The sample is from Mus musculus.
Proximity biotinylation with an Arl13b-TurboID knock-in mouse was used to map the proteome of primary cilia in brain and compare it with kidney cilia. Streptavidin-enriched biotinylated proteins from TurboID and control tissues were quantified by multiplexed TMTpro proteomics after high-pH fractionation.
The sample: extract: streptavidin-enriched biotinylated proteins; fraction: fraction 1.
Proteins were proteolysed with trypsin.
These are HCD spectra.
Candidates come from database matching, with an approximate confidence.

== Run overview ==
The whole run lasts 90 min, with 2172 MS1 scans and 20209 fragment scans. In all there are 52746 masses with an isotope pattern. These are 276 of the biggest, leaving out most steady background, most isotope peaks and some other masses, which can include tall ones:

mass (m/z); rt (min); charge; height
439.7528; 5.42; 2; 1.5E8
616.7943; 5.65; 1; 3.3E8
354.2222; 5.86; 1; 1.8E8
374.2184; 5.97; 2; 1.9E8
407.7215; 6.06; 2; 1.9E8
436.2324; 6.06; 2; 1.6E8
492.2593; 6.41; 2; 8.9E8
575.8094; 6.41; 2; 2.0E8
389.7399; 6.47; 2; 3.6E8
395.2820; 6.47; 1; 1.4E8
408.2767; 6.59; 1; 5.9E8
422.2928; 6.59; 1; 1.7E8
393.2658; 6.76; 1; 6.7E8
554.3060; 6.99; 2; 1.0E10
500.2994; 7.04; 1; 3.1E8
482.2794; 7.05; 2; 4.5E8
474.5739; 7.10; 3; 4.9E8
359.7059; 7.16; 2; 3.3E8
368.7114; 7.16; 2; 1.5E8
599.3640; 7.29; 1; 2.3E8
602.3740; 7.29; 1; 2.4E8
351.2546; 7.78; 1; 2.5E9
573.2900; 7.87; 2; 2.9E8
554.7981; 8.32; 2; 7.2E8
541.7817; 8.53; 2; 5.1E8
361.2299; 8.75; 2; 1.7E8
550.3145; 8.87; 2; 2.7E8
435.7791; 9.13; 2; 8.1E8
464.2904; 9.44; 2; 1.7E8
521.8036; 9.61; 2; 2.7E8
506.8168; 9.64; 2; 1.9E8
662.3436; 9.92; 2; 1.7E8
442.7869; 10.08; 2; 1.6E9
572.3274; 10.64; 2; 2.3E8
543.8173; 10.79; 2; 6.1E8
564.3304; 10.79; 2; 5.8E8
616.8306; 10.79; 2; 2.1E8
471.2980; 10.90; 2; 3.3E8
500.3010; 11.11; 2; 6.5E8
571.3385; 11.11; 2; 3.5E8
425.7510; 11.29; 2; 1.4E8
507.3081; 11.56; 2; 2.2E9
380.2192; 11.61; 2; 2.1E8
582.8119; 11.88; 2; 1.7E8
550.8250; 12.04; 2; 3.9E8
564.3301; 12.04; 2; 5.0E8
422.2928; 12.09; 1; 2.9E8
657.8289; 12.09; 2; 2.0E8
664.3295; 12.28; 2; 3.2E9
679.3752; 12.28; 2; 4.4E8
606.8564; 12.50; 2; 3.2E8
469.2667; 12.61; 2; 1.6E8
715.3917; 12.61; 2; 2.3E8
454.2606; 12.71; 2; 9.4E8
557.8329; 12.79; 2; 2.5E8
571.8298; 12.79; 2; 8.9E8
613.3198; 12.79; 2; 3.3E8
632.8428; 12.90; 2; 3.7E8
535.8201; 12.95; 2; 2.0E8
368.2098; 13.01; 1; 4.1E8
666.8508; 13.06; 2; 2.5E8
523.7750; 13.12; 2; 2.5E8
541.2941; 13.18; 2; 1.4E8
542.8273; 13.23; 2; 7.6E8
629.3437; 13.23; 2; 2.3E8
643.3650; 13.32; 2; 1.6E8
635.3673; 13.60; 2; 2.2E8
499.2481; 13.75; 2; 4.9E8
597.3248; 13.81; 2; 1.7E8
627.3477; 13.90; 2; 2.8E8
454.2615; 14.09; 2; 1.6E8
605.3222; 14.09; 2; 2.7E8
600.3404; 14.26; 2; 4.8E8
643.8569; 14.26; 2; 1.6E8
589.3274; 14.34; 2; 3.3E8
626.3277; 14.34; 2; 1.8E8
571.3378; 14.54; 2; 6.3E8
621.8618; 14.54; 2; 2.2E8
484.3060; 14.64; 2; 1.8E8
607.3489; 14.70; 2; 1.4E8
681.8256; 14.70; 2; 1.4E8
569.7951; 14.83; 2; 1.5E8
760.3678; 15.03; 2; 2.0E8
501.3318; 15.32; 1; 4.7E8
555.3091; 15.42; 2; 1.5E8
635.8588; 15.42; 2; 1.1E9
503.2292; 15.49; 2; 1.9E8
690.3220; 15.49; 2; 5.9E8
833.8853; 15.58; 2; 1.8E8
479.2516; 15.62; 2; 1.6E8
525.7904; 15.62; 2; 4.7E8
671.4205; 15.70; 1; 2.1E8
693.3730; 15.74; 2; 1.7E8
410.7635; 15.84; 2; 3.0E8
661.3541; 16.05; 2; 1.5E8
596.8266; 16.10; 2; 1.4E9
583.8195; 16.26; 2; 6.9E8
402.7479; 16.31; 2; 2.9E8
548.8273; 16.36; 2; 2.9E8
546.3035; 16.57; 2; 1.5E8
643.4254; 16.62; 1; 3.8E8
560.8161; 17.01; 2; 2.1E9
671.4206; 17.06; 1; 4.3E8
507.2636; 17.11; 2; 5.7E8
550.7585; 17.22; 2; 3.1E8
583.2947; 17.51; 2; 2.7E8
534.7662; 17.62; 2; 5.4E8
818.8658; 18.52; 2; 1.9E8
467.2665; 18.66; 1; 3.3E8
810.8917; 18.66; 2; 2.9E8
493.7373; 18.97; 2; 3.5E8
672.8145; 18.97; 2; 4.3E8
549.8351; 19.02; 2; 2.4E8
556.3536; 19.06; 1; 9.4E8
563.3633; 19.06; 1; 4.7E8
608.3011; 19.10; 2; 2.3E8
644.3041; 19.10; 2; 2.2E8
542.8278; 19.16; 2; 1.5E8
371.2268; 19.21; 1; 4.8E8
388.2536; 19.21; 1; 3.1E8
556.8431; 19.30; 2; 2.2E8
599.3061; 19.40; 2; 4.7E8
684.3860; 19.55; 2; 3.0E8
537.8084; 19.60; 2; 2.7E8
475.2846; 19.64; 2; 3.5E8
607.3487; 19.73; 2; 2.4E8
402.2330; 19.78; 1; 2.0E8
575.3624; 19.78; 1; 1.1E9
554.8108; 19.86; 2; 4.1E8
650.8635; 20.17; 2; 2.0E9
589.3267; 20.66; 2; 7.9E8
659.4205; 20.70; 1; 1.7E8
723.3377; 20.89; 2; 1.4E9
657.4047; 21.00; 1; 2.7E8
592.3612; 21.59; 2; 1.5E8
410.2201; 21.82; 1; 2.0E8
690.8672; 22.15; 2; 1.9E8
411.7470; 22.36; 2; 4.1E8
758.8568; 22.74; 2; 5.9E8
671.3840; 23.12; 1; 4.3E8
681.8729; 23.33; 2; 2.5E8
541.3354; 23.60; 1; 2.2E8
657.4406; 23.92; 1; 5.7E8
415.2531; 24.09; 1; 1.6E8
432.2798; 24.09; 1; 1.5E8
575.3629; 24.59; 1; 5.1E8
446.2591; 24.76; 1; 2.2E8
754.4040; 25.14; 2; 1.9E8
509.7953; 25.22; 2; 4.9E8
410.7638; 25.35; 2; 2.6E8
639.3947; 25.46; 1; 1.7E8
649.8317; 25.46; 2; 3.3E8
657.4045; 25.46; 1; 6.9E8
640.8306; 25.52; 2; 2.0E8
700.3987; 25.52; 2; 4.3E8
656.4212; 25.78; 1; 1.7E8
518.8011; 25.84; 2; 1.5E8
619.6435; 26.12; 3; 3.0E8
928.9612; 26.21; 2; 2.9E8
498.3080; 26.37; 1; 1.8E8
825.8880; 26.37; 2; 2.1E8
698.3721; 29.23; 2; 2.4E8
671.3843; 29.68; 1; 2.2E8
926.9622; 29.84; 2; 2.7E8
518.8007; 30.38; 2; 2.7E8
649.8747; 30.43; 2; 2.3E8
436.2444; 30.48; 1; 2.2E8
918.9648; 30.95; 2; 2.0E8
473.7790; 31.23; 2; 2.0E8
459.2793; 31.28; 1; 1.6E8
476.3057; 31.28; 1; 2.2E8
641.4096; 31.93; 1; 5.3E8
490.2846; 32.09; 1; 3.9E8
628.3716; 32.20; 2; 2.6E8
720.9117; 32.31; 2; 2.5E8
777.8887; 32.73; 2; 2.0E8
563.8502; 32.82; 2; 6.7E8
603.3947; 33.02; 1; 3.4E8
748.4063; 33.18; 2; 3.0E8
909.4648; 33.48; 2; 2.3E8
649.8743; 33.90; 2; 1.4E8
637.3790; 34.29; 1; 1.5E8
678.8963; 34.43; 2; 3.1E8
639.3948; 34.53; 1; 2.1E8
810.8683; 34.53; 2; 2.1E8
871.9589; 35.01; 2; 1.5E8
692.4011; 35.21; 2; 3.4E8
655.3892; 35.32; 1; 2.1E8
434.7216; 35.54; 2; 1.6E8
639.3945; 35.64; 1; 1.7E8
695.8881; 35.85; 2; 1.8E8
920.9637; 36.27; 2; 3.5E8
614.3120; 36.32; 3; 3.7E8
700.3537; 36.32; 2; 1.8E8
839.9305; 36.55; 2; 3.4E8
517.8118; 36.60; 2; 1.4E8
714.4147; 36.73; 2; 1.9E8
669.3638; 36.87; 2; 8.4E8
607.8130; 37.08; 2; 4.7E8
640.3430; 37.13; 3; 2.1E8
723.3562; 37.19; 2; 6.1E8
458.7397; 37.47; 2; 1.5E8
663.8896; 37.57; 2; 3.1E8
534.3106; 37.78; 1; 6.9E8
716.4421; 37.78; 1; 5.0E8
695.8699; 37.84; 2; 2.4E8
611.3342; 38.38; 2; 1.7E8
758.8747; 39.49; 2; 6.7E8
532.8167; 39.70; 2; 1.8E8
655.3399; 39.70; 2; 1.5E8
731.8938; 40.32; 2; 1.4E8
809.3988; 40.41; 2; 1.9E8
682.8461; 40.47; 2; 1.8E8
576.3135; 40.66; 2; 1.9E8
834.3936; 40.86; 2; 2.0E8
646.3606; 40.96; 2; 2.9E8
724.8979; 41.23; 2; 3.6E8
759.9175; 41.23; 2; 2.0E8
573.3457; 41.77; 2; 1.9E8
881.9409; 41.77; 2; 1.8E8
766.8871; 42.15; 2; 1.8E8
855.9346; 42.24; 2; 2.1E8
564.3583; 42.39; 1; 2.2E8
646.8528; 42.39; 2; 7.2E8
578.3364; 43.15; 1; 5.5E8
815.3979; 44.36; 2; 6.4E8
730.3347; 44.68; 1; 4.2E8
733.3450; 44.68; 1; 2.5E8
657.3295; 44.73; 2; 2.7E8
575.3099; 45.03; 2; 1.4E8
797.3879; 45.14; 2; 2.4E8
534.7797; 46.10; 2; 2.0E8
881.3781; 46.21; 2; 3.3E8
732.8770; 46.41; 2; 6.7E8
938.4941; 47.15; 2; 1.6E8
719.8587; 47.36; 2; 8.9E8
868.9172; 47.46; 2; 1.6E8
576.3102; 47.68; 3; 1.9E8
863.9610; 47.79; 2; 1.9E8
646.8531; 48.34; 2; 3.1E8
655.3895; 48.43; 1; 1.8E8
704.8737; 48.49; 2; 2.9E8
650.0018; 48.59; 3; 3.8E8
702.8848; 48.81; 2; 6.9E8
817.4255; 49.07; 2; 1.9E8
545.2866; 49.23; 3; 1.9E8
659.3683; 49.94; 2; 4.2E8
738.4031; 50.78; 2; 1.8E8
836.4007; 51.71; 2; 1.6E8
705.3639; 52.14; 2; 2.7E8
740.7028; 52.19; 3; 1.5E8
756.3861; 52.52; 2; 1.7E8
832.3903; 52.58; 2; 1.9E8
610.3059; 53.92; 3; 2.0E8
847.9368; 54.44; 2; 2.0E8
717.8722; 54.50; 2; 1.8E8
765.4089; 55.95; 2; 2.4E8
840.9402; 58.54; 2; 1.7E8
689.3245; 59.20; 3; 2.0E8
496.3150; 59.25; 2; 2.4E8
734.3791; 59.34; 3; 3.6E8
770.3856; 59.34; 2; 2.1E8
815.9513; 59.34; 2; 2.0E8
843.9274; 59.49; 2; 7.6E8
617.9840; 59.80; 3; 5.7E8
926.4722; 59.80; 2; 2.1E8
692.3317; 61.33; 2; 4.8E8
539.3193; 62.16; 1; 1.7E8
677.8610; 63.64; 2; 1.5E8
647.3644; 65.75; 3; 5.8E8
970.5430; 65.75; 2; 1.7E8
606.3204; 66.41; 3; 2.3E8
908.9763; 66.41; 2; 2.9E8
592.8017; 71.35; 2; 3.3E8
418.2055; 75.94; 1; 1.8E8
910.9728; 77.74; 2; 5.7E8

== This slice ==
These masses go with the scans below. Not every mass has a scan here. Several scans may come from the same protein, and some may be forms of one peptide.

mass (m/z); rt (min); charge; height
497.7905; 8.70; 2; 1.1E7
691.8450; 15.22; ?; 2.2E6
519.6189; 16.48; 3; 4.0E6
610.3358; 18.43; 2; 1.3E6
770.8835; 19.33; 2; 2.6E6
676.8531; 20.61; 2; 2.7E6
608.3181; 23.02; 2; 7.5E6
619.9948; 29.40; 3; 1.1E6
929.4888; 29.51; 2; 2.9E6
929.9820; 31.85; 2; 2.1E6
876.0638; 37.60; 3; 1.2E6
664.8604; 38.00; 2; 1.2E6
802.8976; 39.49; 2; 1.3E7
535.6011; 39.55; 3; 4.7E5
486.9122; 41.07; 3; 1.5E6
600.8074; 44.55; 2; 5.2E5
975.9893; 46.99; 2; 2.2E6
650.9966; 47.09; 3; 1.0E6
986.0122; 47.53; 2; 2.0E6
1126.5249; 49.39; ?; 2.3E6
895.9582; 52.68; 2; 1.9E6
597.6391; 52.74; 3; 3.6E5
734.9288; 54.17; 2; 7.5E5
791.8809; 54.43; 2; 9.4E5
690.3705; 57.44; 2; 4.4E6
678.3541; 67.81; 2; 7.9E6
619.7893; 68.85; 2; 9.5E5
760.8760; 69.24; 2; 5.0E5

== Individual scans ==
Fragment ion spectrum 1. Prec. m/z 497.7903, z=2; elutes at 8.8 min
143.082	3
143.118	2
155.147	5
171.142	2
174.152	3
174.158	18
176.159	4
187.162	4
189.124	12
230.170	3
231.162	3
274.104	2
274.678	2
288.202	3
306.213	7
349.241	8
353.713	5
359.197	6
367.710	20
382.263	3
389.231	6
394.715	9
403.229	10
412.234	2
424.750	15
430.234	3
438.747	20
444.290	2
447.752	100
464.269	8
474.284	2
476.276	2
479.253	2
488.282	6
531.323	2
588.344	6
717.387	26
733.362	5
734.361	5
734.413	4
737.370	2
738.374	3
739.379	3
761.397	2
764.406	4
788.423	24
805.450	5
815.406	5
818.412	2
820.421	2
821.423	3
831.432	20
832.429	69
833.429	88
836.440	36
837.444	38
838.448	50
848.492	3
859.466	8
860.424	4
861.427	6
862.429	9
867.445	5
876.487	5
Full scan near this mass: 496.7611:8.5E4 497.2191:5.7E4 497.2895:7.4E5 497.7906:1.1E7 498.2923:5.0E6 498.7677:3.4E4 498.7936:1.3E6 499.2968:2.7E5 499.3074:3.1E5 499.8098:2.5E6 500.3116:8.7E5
Proposed sequence: (+304.21)-RSGEAAV via the M+1 peak, medium
Source protein: ATP-dependent 6-phosphofructokinase, muscle type (Pfkm, P47857), if the peptide is right
Marked peaks:
189.124: y2
274.104: internal-SGE
359.197: b4-NH3(2+)
367.710: b4(2+)
394.715: b5-NH3(2+)
403.229: b5(2+)
430.234: b6-NH3(2+)
438.747: b6(2+)
488.282: parent-H2O(2+)
531.323: b2-NH3
588.344: b3-NH3
717.387: b4-NH3
734.413: b4
788.423: b5-NH3
805.450: b5
848.492: a6
859.466: b6-NH3
876.487: b6

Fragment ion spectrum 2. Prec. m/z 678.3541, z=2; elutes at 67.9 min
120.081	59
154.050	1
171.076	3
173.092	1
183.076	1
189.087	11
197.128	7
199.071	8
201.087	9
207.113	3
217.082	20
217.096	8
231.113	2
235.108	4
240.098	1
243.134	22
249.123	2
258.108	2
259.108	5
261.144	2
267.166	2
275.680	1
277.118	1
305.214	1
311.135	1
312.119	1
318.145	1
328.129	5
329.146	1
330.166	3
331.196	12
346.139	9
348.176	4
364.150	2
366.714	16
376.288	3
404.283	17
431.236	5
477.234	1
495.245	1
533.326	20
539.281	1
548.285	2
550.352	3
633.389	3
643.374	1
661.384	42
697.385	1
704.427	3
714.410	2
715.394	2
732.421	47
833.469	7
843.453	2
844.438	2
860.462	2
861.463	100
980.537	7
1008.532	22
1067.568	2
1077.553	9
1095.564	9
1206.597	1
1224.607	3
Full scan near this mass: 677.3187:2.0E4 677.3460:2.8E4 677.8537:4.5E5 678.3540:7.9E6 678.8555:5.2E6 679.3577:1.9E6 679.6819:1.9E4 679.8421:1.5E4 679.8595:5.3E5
Proposed sequence: (+304.21)-VEQAEFSEL, high
Source protein: Synapsin-2 (Syn2, Q64332) (or a close relative)
Marked peaks:
120.081: immonium F
173.092: internal-AE-CO
183.076: internal-AE-H2O
189.087: internal-SE-CO
199.071: internal-SE-H2O
201.087: internal-AE
207.113: internal-FS-CO
217.082: internal-SE
217.096: internal-FS-H2O
235.108: internal-FS
240.098: internal-EQ-H2O
243.134: y2-H2O
249.123: internal-EF-CO
258.108: internal-EQ
259.108: internal-EF-H2O
261.144: y2
277.118: internal-EF
305.214: cleaved tag
311.135: internal-EQA-H2O
329.146: internal-EQA
330.166: y3-H2O
346.139: internal-EFS-H2O
348.176: y3
364.150: internal-EFS
376.288: a1
404.283: b1
477.234: y4-H2O
495.245: y4
533.326: b2
633.389: a3
643.374: b3-H2O
661.384: b3
704.427: a4
714.410: b4-H2O
715.394: b4-NH3
732.421: b4
833.469: a5
843.453: b5-H2O
844.438: b5-NH3
861.463: b5
980.537: a6
1008.532: b6
1067.568: a7
1077.553: b7-H2O
1095.564: b7
1206.597: b8-H2O
1224.607: b8

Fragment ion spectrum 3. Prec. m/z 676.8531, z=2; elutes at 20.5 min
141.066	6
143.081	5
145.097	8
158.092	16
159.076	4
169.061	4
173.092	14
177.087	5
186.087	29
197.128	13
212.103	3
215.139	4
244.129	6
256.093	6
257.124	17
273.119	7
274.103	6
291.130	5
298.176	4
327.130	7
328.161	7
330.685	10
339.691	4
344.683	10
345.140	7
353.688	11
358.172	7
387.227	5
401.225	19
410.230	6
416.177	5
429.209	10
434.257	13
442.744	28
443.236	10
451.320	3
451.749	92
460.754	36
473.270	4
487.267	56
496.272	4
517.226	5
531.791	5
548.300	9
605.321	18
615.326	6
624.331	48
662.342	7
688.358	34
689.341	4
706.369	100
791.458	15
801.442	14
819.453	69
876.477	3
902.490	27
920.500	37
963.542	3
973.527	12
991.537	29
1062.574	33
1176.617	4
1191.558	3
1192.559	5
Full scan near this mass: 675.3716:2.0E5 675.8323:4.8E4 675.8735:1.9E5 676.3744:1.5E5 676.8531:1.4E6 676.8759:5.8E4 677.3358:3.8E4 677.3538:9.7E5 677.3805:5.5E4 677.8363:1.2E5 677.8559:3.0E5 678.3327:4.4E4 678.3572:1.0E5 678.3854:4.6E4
Proposed sequence: (+304.21)-ENGTITAANAS, high
Source protein: Acetyl-CoA acetyltransferase, mitochondrial (Acat1, Q8QZT1)
Marked peaks:
143.081: internal-AA
145.097: internal-TA-CO
158.092: internal-AN-CO
159.076: y2-H2O
173.092: internal-TA
177.087: y2
186.087: internal-AN
197.128: internal-TI-H2O
215.139: internal-TI
244.129: internal-TAA
257.124: internal-AAN
273.119: y3-H2O
274.103: y3-NH3
291.130: y3
328.161: internal-AANA
345.140: y4-NH3
358.172: internal-TAAN
416.177: y5-NH3
434.257: b1
517.226: y6-NH3
548.300: b2
605.321: b3
688.358: b4-H2O
689.341: b4-NH3
706.369: b4
791.458: a5
801.442: b5-H2O
819.453: b5
902.490: b6-H2O
920.500: b6
963.542: a7
973.527: b7-H2O
991.537: b7
1062.574: b8
1176.617: b9

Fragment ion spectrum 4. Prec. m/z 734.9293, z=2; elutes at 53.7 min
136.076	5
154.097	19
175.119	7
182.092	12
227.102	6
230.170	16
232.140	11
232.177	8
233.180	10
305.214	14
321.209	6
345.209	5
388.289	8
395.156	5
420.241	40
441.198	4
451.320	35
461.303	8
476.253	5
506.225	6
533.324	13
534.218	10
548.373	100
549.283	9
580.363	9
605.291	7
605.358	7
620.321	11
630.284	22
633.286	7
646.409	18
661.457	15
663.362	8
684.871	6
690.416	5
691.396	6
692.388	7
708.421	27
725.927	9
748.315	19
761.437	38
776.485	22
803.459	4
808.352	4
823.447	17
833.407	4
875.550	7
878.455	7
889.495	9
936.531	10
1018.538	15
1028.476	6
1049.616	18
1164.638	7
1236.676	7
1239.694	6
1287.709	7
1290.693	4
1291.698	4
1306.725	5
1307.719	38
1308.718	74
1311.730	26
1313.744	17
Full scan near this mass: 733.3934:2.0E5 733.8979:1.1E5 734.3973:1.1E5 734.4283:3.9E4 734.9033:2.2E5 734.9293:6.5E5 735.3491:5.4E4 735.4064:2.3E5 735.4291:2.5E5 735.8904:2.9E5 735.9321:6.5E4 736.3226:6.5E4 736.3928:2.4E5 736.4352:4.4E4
Proposed sequence: (+304.21)-DLLDQEK(+304.21), high
Source protein: Serine/threonine-protein phosphatase 4 regulatory subunit 4 (Ppp4r4, Q8C0Y0)
Marked peaks:
305.214: cleaved tag
420.241: b1
451.320: y1
533.324: b2
580.363: y2
646.409: b3
690.416: y3-H2O
691.396: y3-NH3
708.421: y3
725.927: parent-H2O(2+)
761.437: b4
823.447: y4
889.495: b5
936.531: y5
1018.538: b6
1049.616: y6

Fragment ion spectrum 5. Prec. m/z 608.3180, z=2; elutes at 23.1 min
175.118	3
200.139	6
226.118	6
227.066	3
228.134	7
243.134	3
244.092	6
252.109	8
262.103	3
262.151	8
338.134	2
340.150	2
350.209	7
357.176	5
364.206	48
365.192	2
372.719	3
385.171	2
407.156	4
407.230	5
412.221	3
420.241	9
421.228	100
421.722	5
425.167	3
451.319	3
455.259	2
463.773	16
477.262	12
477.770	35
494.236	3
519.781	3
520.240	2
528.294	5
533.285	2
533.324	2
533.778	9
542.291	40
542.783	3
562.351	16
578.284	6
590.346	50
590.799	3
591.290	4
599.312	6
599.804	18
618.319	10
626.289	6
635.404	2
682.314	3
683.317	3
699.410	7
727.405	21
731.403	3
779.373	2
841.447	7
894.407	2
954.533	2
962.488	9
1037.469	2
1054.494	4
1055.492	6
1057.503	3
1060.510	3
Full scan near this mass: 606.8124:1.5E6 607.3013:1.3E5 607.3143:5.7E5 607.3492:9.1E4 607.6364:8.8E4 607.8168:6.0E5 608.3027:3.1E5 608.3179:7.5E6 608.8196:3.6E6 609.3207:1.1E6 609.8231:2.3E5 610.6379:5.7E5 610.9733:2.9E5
Proposed sequence: (+304.21)-DGIHNLEN, high
Source protein: Proteasome subunit beta type-2 (Psmb2, Q9R1P3)
Marked peaks:
200.139: internal-NL-CO
228.134: internal-NL
243.134: internal-LE
244.092: y2-H2O
252.109: internal-HN
262.103: y2
357.176: y3-H2O
364.206: b4(2+)
365.192: internal-IHN
412.221: b5-H2O(2+)
420.241: b1
421.228: b5(2+)
477.262: b2
477.770: b6(2+)
494.236: internal-HNLE
533.285: b7-H2O(2+)
533.778: b7-NH3(2+)
542.291: b7(2+)
562.351: a3
590.346: b3
599.312: parent-H2O(2+)
599.804: parent-NH3(2+)
626.289: y5
699.410: a4
727.405: b4
779.373: y7-NH3
841.447: b5
954.533: b6

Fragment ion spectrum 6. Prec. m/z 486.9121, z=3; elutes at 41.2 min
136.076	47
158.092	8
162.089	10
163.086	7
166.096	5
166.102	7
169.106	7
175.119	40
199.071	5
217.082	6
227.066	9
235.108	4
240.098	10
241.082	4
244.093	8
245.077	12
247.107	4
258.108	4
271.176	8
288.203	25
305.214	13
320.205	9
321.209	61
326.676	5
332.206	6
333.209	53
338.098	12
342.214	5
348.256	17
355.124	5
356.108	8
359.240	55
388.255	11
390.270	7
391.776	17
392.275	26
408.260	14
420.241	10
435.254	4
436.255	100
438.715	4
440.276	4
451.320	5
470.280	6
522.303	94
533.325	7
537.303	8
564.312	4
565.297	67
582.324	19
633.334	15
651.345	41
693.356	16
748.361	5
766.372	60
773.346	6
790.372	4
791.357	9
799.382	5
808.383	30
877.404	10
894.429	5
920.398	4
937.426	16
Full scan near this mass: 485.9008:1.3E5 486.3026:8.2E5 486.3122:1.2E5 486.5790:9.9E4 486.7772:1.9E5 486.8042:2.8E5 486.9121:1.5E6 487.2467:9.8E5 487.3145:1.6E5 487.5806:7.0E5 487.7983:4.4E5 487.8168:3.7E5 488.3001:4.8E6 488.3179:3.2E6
Proposed sequence: (+304.21)-MEQDEYALR, high
Source protein: Trifunctional enzyme subunit beta, mitochondrial (Hadhb, Q99JY0)
Marked peaks:
136.076: immonium Y
158.092: y1-NH3
175.119: y1
217.082: internal-DE-CO
227.066: internal-DE-H2O
235.108: internal-YA
240.098: internal-EQ-H2O
244.093: internal-QD
245.077: internal-DE
258.108: internal-EQ
271.176: y2-NH3
288.203: y2
305.214: cleaved tag
342.214: y3-NH3
359.240: y3
408.260: a1
436.255: b1
438.715: y7-H2O(2+)
522.303: y4
537.303: a2
565.297: b2
633.334: y5-H2O
651.345: y5
693.356: b3
748.361: y6-H2O
766.372: y6
790.372: b4-H2O
791.357: b4-NH3
808.383: b4
877.404: y7-NH3
894.429: y7
920.398: b5-NH3
937.426: b5

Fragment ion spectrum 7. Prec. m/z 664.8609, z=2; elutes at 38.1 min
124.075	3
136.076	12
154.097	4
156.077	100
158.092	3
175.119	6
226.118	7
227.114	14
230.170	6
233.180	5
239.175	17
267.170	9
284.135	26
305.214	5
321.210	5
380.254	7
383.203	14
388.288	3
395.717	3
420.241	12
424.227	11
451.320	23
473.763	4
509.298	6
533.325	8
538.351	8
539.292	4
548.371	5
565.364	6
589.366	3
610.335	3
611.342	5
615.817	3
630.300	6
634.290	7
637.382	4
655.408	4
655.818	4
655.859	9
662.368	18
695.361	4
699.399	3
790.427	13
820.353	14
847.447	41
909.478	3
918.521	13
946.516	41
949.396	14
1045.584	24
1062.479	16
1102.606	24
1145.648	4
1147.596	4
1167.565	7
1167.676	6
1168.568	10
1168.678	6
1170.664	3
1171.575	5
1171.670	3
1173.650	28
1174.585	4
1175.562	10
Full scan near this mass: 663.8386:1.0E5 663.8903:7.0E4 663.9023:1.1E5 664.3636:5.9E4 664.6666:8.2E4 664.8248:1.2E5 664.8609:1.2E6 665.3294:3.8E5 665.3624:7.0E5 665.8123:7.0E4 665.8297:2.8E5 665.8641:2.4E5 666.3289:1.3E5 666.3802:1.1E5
Proposed sequence: (+304.21)-DLEQGVVGAH, high
Source protein: Glyoxylate reductase/hydroxypyruvate reductase (Grhpr, Q91Z53)
Marked peaks:
156.077: y1
227.114: y2
284.135: y3
305.214: cleaved tag
383.203: y4
420.241: b1
533.325: b2
539.292: y6
655.859: parent-H2O(2+)
662.368: b3
790.427: b4
847.447: b5
909.478: y9
918.521: a6
946.516: b6
1045.584: b7
1102.606: b8
1145.648: a9
1173.650: b9

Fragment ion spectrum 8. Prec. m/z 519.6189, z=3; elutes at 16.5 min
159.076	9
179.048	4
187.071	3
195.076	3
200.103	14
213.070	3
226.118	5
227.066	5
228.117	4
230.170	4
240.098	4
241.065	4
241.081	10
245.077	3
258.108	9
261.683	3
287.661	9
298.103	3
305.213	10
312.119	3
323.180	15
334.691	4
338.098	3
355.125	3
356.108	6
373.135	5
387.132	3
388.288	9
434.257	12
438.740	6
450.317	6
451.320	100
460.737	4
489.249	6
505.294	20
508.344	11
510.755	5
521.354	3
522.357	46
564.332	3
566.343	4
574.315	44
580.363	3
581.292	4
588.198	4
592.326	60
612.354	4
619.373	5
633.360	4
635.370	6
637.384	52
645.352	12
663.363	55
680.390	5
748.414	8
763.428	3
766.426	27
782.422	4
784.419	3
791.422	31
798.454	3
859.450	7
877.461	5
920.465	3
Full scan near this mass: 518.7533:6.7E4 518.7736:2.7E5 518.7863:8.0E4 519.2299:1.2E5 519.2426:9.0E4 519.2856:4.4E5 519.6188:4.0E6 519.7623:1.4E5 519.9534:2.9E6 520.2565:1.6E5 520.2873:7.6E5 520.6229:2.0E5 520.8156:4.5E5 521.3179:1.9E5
Proposed sequence: (+304.21)-EASAQEDAK(+304.21), high
Source protein: Endoplasmic reticulum metallopeptidase 1 (Ermp1, Q3UVK0)
Marked peaks:
159.076: internal-AS
187.071: internal-DA
200.103: internal-AQ
227.066: internal-ED-H2O
240.098: internal-QE-H2O
245.077: internal-ED
258.108: internal-QE
261.683: y2(2+)
305.213: cleaved tag
355.125: internal-QED-H2O
373.135: internal-QED
434.257: b1
438.740: y5-H2O(2+)
451.320: y1
505.294: b2
522.357: y2
564.332: a3
574.315: b3-H2O
592.326: b3
619.373: y3-H2O
635.370: a4
637.384: y3
645.352: b4-H2O
663.363: b4
748.414: y4-H2O
763.428: a5
766.426: y4
791.422: b5
877.461: y5-NH3
920.465: b6

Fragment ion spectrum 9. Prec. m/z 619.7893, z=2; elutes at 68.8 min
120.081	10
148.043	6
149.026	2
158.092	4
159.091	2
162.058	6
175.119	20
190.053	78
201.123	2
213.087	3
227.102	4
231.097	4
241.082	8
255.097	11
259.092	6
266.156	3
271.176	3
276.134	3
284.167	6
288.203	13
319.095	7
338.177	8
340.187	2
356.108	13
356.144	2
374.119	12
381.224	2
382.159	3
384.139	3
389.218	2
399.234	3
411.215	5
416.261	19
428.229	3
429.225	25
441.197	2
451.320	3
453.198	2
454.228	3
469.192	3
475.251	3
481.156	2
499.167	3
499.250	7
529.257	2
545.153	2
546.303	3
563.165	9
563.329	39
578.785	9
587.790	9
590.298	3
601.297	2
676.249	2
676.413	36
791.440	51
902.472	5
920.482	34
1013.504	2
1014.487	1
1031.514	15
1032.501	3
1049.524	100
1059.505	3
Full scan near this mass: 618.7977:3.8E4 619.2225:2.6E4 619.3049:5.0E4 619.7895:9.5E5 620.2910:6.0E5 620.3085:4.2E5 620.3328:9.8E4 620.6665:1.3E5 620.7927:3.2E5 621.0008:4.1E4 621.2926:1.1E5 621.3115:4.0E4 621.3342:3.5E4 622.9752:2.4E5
Proposed sequence: (+42.01)-M(+15.99)EEDLFQLR, high
Source protein: Synaptic vesicle 2-related protein (Svop, Q8BFT9)
Marked peaks:
120.081: immonium F
158.092: y1-NH3
162.058: a1
175.119: y1
190.053: b1
231.097: internal-EE-CO
241.082: internal-EE-H2O
255.097: b2-CH4SO
259.092: internal-EE
271.176: y2-NH3
276.134: internal-FQ
288.203: y2
319.095: b2
356.108: internal-EED-H2O
374.119: internal-EED
384.139: b3-CH4SO
389.218: internal-LFQ
399.234: y3-NH3
416.261: y3
499.167: b4-CH4SO
545.153: b4-H2O
546.303: y4-NH3
563.165: b4
563.329: y4
587.790: parent-CH4SO(2+)
676.249: b5
676.413: y5
791.440: y6
902.472: y7-H2O
920.482: y7
1031.514: y8-H2O
1032.501: y8-NH3
1049.524: y8

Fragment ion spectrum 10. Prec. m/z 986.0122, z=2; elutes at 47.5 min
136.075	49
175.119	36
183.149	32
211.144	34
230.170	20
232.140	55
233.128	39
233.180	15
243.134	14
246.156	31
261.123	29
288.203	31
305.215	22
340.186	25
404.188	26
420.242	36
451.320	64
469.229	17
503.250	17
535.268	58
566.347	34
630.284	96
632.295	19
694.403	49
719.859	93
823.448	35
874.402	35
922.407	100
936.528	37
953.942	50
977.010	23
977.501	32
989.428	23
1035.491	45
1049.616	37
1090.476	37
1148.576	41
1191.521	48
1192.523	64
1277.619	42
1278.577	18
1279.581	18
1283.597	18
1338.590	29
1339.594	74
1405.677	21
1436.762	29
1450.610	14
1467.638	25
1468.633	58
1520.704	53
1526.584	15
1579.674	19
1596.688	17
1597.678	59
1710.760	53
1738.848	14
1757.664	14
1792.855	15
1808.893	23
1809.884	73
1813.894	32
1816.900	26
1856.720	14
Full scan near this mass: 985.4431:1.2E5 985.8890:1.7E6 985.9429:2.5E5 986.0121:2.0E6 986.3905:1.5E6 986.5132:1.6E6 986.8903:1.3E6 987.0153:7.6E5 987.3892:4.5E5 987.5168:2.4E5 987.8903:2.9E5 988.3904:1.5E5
Proposed sequence: (+304.21)-DDANSDILEQDK(+304.21), high
Source protein: Nuclear receptor coactivator 7 (Ncoa7, Q6DFV7)
Marked peaks:
305.215: cleaved tag
420.242: b1
451.320: y1
535.268: b2
566.347: y2
694.403: y3
823.448: y4
922.407: b6
936.528: y5
977.010: parent-H2O(2+)
977.501: parent-NH3(2+)
1035.491: b7
1049.616: y6
1148.576: b8
1277.619: b9
1405.677: b10
1436.762: y10
1520.704: b11

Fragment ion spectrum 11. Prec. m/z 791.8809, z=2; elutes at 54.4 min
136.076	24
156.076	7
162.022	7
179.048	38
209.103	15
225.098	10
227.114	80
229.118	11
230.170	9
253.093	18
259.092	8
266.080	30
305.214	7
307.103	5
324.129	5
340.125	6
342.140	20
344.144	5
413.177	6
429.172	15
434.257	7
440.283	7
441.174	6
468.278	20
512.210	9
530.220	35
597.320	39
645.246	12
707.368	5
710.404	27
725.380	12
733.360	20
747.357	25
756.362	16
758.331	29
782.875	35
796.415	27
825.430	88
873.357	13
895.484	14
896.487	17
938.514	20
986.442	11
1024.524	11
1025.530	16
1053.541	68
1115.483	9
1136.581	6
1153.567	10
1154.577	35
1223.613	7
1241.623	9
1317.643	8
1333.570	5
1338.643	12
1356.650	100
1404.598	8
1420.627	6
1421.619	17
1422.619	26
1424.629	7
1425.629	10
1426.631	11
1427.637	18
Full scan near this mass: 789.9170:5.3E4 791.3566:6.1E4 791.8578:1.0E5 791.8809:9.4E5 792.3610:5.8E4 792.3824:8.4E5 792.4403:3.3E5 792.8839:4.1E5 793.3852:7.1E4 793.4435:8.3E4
Proposed sequence: (+304.21)-YEIDLDTSDHA, high
Source protein: ATP-dependent 6-phosphofructokinase, muscle type (Pfkm, P47857)
Marked peaks:
136.076: immonium Y
209.103: y2-H2O
225.098: internal-DH-CO
227.114: y2
229.118: internal-ID
253.093: internal-DH
305.214: cleaved tag
324.129: y3-H2O
340.125: internal-SDH
342.140: y3
344.144: internal-DLD
429.172: y4
440.283: a1
441.174: internal-TSDH
468.278: b1
512.210: y5-H2O
530.220: y5
597.320: b2
645.246: y6
710.404: b3
747.357: b10(2+)
758.331: y7
782.875: parent-H2O(2+)
825.430: b4
873.357: y8
938.514: b5
986.442: y9
1053.541: b6
1115.483: y10
1136.581: b7-H2O
1223.613: b8-H2O
1241.623: b8
1338.643: b9-H2O
1356.650: b9

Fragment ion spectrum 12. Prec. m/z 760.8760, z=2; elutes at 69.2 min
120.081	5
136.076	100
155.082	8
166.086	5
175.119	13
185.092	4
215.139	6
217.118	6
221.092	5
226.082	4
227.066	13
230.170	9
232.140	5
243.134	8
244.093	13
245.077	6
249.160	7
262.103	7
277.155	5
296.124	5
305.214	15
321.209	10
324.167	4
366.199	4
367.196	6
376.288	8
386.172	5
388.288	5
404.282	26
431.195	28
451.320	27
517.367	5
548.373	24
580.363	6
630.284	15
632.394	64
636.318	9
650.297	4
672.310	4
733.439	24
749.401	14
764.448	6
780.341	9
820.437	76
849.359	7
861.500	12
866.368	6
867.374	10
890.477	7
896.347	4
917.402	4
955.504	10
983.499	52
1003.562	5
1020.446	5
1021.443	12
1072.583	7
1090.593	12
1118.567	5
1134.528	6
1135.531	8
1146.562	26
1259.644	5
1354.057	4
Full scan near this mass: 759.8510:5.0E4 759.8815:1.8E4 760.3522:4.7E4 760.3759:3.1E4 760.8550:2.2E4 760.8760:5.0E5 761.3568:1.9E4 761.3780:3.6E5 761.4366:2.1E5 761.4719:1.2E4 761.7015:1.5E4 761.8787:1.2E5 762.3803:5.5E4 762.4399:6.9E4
Proposed sequence: (+304.21)-DESLAYYIEN, high
Source protein: Transferrin receptor protein 1 (Tfrc, Q62351)
Marked peaks:
136.076: immonium Y
244.093: y2-H2O
245.077: y2-NH3
262.103: y2
305.214: cleaved tag
636.318: b3
749.401: b4
820.437: b5
955.504: a6
983.499: b6
1118.567: a7
1146.562: b7
1259.644: b8

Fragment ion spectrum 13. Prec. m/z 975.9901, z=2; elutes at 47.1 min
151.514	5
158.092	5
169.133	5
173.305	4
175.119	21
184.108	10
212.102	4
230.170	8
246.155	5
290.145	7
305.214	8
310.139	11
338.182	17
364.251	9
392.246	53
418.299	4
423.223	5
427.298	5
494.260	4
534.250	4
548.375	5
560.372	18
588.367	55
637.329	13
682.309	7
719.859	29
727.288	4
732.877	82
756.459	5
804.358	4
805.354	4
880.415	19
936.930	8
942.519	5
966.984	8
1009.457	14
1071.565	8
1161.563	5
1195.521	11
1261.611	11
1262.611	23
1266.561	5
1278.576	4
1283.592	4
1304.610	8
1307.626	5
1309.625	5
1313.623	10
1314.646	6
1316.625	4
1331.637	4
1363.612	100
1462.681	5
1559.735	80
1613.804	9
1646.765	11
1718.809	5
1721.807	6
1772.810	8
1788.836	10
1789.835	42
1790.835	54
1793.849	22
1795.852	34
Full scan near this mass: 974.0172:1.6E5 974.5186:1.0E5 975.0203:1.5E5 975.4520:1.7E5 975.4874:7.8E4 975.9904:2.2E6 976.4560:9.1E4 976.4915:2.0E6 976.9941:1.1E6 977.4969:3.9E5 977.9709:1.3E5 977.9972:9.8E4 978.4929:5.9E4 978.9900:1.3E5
Proposed sequence: (+304.21)-SPVPAGEEGGELGEYR, high
Source protein: Vam6/Vps39-like protein (Vps39, Q8R5L3)
Marked peaks:
158.092: y1-NH3
175.119: y1
305.214: cleaved tag
338.182: y2
364.251: a1
392.246: b1
560.372: a3
588.367: b3
637.329: y5
682.309: y13(2+)
756.459: b5
880.415: y8
942.519: b7
966.984: parent-H2O(2+)
1009.457: y9
1071.565: b8
1195.521: y11
1266.561: y12
1314.646: b11
1363.612: y13
1462.681: y14
1559.735: y15
1613.804: b14

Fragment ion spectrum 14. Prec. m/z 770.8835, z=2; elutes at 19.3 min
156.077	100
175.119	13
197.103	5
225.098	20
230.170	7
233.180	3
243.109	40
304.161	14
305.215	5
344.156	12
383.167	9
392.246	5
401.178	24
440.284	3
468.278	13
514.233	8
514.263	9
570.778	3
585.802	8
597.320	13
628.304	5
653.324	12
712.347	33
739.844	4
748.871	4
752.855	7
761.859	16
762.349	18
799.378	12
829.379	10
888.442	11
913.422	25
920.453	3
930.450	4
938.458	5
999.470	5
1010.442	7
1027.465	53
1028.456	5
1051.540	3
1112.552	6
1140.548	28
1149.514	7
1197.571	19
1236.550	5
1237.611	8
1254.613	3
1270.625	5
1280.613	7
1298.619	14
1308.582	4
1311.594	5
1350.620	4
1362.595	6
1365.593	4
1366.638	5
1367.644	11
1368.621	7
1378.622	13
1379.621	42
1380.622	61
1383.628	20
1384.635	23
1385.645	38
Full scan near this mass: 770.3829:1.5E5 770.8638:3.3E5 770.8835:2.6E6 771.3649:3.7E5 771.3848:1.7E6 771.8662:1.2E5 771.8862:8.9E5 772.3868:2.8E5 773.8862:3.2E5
Proposed sequence: (+304.21)-STC(+57.02)PSTLGEER, fairly high
Source protein: Probable thioesterase PNKD (Pnkd, Q69ZP3)
Marked peaks:
175.119: y1
304.161: y2
305.215: cleaved tag
392.246: b1
653.324: b3
888.442: y8
920.453: b6-H2O
938.458: b6
1051.540: b7
1149.514: y10
1237.611: b9
1366.638: b10

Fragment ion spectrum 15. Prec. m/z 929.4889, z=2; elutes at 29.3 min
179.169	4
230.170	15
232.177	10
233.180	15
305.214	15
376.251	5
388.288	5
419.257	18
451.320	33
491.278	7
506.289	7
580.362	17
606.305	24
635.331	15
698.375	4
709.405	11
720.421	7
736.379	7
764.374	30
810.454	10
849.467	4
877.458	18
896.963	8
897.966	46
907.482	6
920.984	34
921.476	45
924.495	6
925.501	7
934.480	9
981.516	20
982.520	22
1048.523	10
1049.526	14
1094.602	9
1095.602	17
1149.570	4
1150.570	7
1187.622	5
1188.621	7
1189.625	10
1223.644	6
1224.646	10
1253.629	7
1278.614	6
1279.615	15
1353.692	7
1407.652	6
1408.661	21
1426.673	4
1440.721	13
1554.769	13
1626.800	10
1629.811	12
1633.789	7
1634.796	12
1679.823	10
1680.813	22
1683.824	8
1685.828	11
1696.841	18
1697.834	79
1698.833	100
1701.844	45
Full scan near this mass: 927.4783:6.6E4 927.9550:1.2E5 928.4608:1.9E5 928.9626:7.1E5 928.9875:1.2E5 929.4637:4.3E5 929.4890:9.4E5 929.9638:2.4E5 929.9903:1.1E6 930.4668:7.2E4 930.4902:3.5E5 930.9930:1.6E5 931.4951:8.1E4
Proposed sequence: (+304.21)-NSEELGNTEEK(+304.21), high
Source protein: Dual specificity calcium/calmodulin-dependent 3',5'-cyclic nucleotide phosphodiesterase 1A (Pde1a, Q61481)
Marked peaks:
305.214: cleaved tag
419.257: b1
451.320: y1
506.289: b2
580.362: y2
635.331: b3
709.405: y3
736.379: a4
764.374: b4
810.454: y4
849.467: a5
877.458: b5
924.495: y5
934.480: b6
981.516: y6
982.520: y6 iso1
1048.523: b7
1094.602: y7
1149.570: b8
1223.644: y8
1278.614: b9
1407.652: b10

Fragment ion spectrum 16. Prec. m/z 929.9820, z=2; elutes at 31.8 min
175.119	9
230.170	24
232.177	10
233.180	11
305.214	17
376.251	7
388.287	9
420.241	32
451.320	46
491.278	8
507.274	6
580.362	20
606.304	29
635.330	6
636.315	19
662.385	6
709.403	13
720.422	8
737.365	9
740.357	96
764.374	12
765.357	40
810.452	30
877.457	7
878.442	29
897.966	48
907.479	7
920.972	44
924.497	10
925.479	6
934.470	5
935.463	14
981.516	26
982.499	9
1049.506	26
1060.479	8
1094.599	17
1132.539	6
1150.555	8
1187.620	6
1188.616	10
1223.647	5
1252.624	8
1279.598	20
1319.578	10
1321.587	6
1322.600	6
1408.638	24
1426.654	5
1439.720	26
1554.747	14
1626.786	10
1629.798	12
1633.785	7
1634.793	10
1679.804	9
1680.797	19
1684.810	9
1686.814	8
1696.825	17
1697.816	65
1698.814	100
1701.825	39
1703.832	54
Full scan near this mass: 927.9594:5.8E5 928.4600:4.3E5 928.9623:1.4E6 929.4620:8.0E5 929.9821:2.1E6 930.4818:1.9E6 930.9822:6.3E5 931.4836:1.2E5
Against scan 15, the neutral mass is about 0.99 Da heavier. Shared peaks include that scan's y1, y2, y3, y4, y5, y6, y7 and y8. Moved by the same mass: scan 15's b1 to 420.241, b2 to 507.274, b3 to 636.315, b4 to 765.357, b5 to 878.442.
Proposed sequence: (+304.21)-N(+0.98)SEELGNTEEK(+304.21), high
Source protein: Dual specificity calcium/calmodulin-dependent 3',5'-cyclic nucleotide phosphodiesterase 1A (Pde1a, Q61481)
Marked peaks:
305.214: cleaved tag
420.241: b1
451.320: y1
507.274: b2
580.362: y2
636.315: b3
709.403: y3
737.365: a4
765.357: b4
810.452: y4
878.442: b5
920.972: parent-H2O(2+)
924.497: y5
935.463: b6
981.516: y6
1049.506: b7
1094.599: y7
1132.539: b8-H2O
1150.555: b8
1223.647: y8
1279.598: b9
1408.638: b10
1439.720: y10

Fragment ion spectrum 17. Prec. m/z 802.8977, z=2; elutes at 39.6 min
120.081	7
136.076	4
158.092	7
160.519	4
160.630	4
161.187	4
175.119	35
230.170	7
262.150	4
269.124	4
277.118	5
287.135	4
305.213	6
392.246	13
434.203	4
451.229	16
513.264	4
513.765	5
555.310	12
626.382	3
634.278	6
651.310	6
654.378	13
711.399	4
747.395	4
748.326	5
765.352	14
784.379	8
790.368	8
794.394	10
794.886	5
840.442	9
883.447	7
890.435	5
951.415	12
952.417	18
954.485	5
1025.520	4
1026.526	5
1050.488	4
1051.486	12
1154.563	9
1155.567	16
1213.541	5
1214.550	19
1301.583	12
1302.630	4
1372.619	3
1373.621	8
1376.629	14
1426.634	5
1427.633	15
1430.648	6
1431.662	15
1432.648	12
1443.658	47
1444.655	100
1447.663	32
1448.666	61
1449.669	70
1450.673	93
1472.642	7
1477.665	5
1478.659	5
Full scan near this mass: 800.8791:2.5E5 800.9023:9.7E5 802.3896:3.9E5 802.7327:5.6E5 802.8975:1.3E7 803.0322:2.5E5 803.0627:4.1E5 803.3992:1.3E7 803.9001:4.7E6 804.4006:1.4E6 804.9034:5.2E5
Proposed sequence: (+304.21)-SYVGENAEFER, high
Source protein: Succinyl-CoA:3-ketoacid coenzyme A transferase 1, mitochondrial (Oxct1, Q9D0K2)
Marked peaks:
120.081: immonium F
136.076: immonium Y
158.092: y1-NH3
175.119: y1
287.135: y2-NH3
305.213: cleaved tag
392.246: b1
434.203: y3-NH3
451.229: y3
555.310: b2
626.382: a3
634.278: y5-NH3
651.310: y5
654.378: b3
711.399: b4
748.326: y6-NH3
765.352: y6
840.442: b5
951.415: y8
954.485: b6
1025.520: b7
1050.488: y9
1154.563: b8
1213.541: y10

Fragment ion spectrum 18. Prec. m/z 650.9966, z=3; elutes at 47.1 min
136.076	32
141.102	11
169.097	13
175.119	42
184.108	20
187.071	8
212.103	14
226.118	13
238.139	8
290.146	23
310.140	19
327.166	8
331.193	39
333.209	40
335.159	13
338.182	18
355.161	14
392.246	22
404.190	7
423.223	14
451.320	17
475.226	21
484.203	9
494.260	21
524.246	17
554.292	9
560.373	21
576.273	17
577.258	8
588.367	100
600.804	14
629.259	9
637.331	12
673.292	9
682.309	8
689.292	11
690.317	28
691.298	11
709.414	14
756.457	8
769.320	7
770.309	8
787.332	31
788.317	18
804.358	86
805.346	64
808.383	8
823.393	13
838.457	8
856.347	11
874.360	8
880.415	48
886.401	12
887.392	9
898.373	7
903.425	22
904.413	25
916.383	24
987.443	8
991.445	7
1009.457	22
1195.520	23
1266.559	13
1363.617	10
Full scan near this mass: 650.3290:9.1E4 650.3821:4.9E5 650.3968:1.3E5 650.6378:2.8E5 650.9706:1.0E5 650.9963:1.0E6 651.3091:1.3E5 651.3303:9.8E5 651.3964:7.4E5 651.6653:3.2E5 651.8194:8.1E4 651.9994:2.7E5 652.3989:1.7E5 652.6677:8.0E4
Same neutral mass as scan 13, in a different charge state and at about the same time. Shared peaks include scan 13's y2, y5, y8, y9, y11, y12, y13 and y13(2+).
Proposed sequence: (+304.21)-SPVPAGEEGGELGEYR, high
Source protein: Vam6/Vps39-like protein (Vps39, Q8R5L3)
Marked peaks:
136.076: immonium Y
175.119: y1
226.118: internal-PAG
338.182: y2
355.161: internal-PAGE
392.246: b1
484.203: internal-PAGEE
524.246: y4
560.373: a3
588.367: b3
637.331: y5
682.309: y13(2+)
756.457: b5
823.393: y7
880.415: y8
991.445: y9-H2O
1009.457: y9
1195.520: y11
1266.559: y12
1363.617: y13

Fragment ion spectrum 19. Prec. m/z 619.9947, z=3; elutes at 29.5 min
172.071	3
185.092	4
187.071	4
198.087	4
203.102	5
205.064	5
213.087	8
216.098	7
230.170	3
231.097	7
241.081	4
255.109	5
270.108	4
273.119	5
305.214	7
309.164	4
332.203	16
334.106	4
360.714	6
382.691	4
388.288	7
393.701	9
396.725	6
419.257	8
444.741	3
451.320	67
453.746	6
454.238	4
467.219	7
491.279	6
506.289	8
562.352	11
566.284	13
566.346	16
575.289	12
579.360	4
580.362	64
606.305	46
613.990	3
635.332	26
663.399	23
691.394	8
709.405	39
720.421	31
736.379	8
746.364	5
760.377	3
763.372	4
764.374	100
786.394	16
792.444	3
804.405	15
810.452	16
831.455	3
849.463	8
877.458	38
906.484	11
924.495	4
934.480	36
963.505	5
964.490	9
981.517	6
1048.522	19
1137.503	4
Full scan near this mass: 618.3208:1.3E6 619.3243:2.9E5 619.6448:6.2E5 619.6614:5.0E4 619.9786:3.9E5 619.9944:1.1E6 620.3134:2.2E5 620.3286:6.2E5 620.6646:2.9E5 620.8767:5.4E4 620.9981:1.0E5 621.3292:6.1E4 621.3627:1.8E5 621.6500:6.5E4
Same neutral mass as scan 15, in a different charge state and at about the same time. Recurring here: scan 15's b6, b7, y1, y2, y3, y4, y5 and y6.
Proposed sequence: (+304.21)-NSEELGNTEEK(+304.21), high
Source protein: Dual specificity calcium/calmodulin-dependent 3',5'-cyclic nucleotide phosphodiesterase 1A (Pde1a, Q61481)
Marked peaks:
172.071: internal-GN
198.087: internal-NT-H2O
203.102: internal-TE-CO
213.087: internal-TE-H2O
216.098: internal-NT
231.097: internal-TE
255.109: internal-GNT-H2O
273.119: internal-GNT
305.214: cleaved tag
396.725: y4-H2O(2+)
419.257: b1
451.320: y1
453.746: y5-H2O(2+)
454.238: y5-NH3(2+)
506.289: b2
562.352: y2-H2O
580.362: y2
613.990: parent-H2O(3+)
635.332: b3
691.394: y3-H2O
709.405: y3
736.379: a4
746.364: b4-H2O
764.374: b4
792.444: y4-H2O
810.452: y4
877.458: b5
906.484: y5-H2O
924.495: y5
934.480: b6
963.505: y6-H2O
964.490: y6-NH3
981.517: y6
1048.522: b7
Another precursor seems to contribute: (+304.21)-ADDPTM(+15.99)GEGPDK(+304.21)/3 at m/z 619.65, with b2 491.279, y2 566.346, b3 606.305, y3 663.399, y4 720.421, b5 804.405, y5 849.463, b8 1137.503

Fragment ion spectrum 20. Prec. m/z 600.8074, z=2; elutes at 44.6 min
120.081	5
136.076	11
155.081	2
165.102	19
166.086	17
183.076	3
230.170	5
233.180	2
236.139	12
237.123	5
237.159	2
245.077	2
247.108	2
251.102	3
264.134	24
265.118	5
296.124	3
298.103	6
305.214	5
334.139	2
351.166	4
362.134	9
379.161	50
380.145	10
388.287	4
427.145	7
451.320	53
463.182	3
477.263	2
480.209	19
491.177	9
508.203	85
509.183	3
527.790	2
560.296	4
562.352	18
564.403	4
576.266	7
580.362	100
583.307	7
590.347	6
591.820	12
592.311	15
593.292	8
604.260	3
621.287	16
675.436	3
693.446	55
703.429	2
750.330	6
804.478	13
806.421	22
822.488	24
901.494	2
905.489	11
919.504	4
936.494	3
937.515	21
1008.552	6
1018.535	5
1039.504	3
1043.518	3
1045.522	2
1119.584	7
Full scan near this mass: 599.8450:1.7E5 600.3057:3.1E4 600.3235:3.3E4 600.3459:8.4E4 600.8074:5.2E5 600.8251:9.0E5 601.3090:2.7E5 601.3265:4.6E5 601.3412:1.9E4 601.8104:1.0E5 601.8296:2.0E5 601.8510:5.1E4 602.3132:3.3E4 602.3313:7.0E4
Proposed sequence: no confident match

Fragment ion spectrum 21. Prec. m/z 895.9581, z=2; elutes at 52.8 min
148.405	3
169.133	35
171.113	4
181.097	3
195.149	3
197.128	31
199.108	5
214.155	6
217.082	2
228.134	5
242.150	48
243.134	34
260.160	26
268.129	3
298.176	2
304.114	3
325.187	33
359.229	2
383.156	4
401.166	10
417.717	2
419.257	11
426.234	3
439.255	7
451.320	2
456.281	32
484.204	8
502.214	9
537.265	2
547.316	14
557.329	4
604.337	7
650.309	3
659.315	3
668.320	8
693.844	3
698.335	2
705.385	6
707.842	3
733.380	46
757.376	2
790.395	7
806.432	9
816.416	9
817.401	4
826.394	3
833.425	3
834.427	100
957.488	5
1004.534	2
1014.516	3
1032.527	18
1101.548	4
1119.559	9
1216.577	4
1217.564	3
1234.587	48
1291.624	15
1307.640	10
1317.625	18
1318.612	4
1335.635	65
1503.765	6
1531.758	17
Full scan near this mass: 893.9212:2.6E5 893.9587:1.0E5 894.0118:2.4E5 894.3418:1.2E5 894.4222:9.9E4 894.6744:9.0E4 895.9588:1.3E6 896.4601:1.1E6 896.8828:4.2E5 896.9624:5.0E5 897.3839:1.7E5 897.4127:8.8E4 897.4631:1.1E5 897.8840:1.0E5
Proposed sequence: (+304.21)-NQGETPTSDTPVQL, high
Source protein: Cell division cycle protein 23 homolog (Cdc23, G3X8W7)
Marked peaks:
169.133: internal-PV-CO
171.113: internal-TP-CO
181.097: internal-TP-H2O
197.128: internal-PV
199.108: internal-TP
217.082: internal-DT
228.134: internal-VQ
242.150: y2-H2O
243.134: y2-NH3
260.160: y2
298.176: internal-TPV
304.114: internal-TSD
325.187: internal-PVQ
359.229: y3
401.166: internal-PTSD
419.257: b1
426.234: internal-TPVQ
439.255: y4-NH3
456.281: y4
502.214: internal-PTSDT
547.316: b2
557.329: y5
604.337: b3
705.385: a4
733.380: b4
806.432: a5
816.416: b5-H2O
817.401: b5-NH3
834.427: b5
957.488: y9
1004.534: a7
1014.516: b7-H2O
1032.527: b7
1101.548: b8-H2O
1119.559: b8
1216.577: b9-H2O
1217.564: b9-NH3
1234.587: b9
1307.640: a10
1317.625: b10-H2O
1318.612: b10-NH3
1335.635: b10
1503.765: a12
1531.758: b12

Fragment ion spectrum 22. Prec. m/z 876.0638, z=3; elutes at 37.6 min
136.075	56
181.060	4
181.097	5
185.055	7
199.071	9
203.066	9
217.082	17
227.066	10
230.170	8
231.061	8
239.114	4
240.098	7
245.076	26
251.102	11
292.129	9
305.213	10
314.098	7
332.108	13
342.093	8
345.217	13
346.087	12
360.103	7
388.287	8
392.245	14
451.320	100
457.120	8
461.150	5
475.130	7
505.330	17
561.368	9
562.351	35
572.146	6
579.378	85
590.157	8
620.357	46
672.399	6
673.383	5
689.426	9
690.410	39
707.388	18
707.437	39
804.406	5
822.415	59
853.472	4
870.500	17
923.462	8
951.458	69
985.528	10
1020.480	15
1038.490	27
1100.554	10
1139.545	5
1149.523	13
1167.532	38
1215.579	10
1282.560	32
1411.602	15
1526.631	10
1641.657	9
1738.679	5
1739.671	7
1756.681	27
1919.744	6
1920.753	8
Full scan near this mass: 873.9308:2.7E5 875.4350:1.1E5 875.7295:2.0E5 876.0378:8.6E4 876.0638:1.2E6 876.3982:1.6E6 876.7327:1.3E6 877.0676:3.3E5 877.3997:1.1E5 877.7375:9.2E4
Proposed sequence: (+304.21)-SLDSDESEDEDDDYQQK(+304.21), high
Source protein: 28 kDa heat- and acid-stable phosphoprotein (Pdap1, Q3UHX2)
Marked peaks:
136.075: immonium Y
185.055: internal-DS-H2O
199.071: internal-ES-H2O
203.066: internal-DS
217.082: internal-ES
227.066: internal-DE-H2O
231.061: internal-DD
245.076: internal-DE
292.129: internal-YQ
305.213: cleaved tag
314.098: internal-SDE-H2O
332.108: internal-SDE
342.093: internal-DED-H2O
346.087: internal-DDD
360.103: internal-DED
392.245: b1
451.320: y1
461.150: internal-DESE
475.130: internal-DEDD
505.330: b2
561.368: y2-H2O
562.351: y2-NH3
579.378: y2
620.357: b3
689.426: y3-H2O
690.410: y3-NH3
707.388: b4
707.437: y3
804.406: b5-H2O
822.415: b5
853.472: y4-NH3
870.500: y4
923.462: a6
951.458: b6
985.528: y5
1020.480: b7-H2O
1038.490: b7
1100.554: y6
1139.545: a8
1149.523: b8-H2O
1167.532: b8
1215.579: y7
1282.560: b9
1411.602: b10
1526.631: b11
1641.657: b12
1738.679: b13-H2O
1739.671: b13-H2O iso1
1756.681: b13
1919.744: b14
1920.753: b14 iso1

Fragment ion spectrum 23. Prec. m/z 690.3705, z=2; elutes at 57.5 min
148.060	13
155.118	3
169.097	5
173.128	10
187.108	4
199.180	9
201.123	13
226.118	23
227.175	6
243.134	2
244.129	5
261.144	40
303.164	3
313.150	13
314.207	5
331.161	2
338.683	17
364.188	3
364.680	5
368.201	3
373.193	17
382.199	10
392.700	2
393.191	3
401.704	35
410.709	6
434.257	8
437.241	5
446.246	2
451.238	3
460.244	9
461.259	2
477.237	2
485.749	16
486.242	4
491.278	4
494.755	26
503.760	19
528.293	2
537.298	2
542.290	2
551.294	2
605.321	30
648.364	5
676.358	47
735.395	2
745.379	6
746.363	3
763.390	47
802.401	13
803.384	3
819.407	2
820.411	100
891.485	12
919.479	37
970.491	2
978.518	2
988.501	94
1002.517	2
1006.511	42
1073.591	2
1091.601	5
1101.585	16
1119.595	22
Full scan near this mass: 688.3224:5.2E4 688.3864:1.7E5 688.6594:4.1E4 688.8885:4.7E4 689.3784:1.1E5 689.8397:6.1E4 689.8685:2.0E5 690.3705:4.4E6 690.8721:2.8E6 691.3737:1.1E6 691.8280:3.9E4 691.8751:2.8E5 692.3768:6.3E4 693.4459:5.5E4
Proposed sequence: (+304.21)-EGNASGVSLLE, high
Source protein: Elongation factor 1-alpha 2 (Eef1a2, P62631)
Marked peaks:
148.060: y1
169.097: internal-VS-H2O
173.128: internal-SL-CO
187.108: internal-VS
199.180: internal-LL-CO
201.123: internal-SL
226.118: internal-SGV-H2O
227.175: internal-LL
243.134: y2-H2O
244.129: internal-SGV
261.144: y2
314.207: internal-SLL
331.161: internal-SGVS
434.257: b1
461.259: y4
491.278: b2
605.321: b3
648.364: a4
676.358: b4
735.395: a5
745.379: b5-H2O
746.363: b5-NH3
763.390: b5
802.401: b6-H2O
803.384: b6-NH3
820.411: b6
891.485: a7
919.479: b7
978.518: a8
988.501: b8-H2O
1006.511: b8
1091.601: a9
1101.585: b9-H2O
1119.595: b9

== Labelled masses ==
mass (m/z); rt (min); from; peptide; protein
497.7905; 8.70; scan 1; (+304.21)-RSGEAAV via the M+1 peak (uncertain); Pfkm, if the peptide is right
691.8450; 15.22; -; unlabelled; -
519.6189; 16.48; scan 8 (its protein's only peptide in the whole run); (+304.21)-EASAQEDAK(+304.21); Ermp1 (rests on one peptide)
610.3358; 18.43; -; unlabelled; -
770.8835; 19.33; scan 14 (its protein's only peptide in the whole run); (+304.21)-STC(+57.02)PSTLGEER; Pnkd (rests on one peptide)
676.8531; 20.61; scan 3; (+304.21)-ENGTITAANAS; Acat1
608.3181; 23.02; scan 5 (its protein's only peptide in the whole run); (+304.21)-DGIHNLEN; Psmb2 (rests on one peptide)
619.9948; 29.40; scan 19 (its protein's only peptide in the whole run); (+304.21)-NSEELGNTEEK(+304.21); Pde1a (rests on one peptide)
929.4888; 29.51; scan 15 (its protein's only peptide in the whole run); (+304.21)-NSEELGNTEEK(+304.21); Pde1a (rests on one peptide)
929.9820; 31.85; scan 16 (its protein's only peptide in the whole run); (+304.21)-N(+0.98)SEELGNTEEK(+304.21); Pde1a (rests on one peptide)
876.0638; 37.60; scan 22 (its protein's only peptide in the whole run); (+304.21)-SLDSDESEDEDDDYQQK(+304.21); Pdap1 (rests on one peptide)
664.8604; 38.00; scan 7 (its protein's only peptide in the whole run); (+304.21)-DLEQGVVGAH; Grhpr (rests on one peptide)
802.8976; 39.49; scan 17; (+304.21)-SYVGENAEFER; Oxct1
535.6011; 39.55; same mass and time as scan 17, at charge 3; (+304.21)-SYVGENAEFER; Oxct1
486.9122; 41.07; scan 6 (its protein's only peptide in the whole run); (+304.21)-MEQDEYALR; Hadhb (rests on one peptide)
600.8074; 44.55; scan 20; unlabelled; -
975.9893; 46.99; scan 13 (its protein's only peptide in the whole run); (+304.21)-SPVPAGEEGGELGEYR; Vps39 (rests on one peptide)
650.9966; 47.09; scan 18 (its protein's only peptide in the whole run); (+304.21)-SPVPAGEEGGELGEYR; Vps39 (rests on one peptide)
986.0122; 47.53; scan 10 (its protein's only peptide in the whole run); (+304.21)-DDANSDILEQDK(+304.21); Ncoa7 (rests on one peptide)
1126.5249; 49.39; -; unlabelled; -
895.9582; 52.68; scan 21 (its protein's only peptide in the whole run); (+304.21)-NQGETPTSDTPVQL; Cdc23 (rests on one peptide)
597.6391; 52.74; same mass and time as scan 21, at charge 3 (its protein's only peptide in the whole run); (+304.21)-NQGETPTSDTPVQL; Cdc23 (rests on one peptide)
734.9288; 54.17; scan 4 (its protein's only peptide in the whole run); (+304.21)-DLLDQEK(+304.21); Ppp4r4 (rests on one peptide)
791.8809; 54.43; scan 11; (+304.21)-YEIDLDTSDHA; Pfkm
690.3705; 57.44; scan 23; (+304.21)-EGNASGVSLLE; Eef1a2
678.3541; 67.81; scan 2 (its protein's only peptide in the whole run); (+304.21)-VEQAEFSEL; Syn2 (or a close relative) (rests on one peptide)
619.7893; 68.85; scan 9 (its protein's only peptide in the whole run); (+42.01)-M(+15.99)EEDLFQLR; Svop (rests on one peptide)
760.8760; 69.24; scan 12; (+304.21)-DESLAYYIEN; Tfrc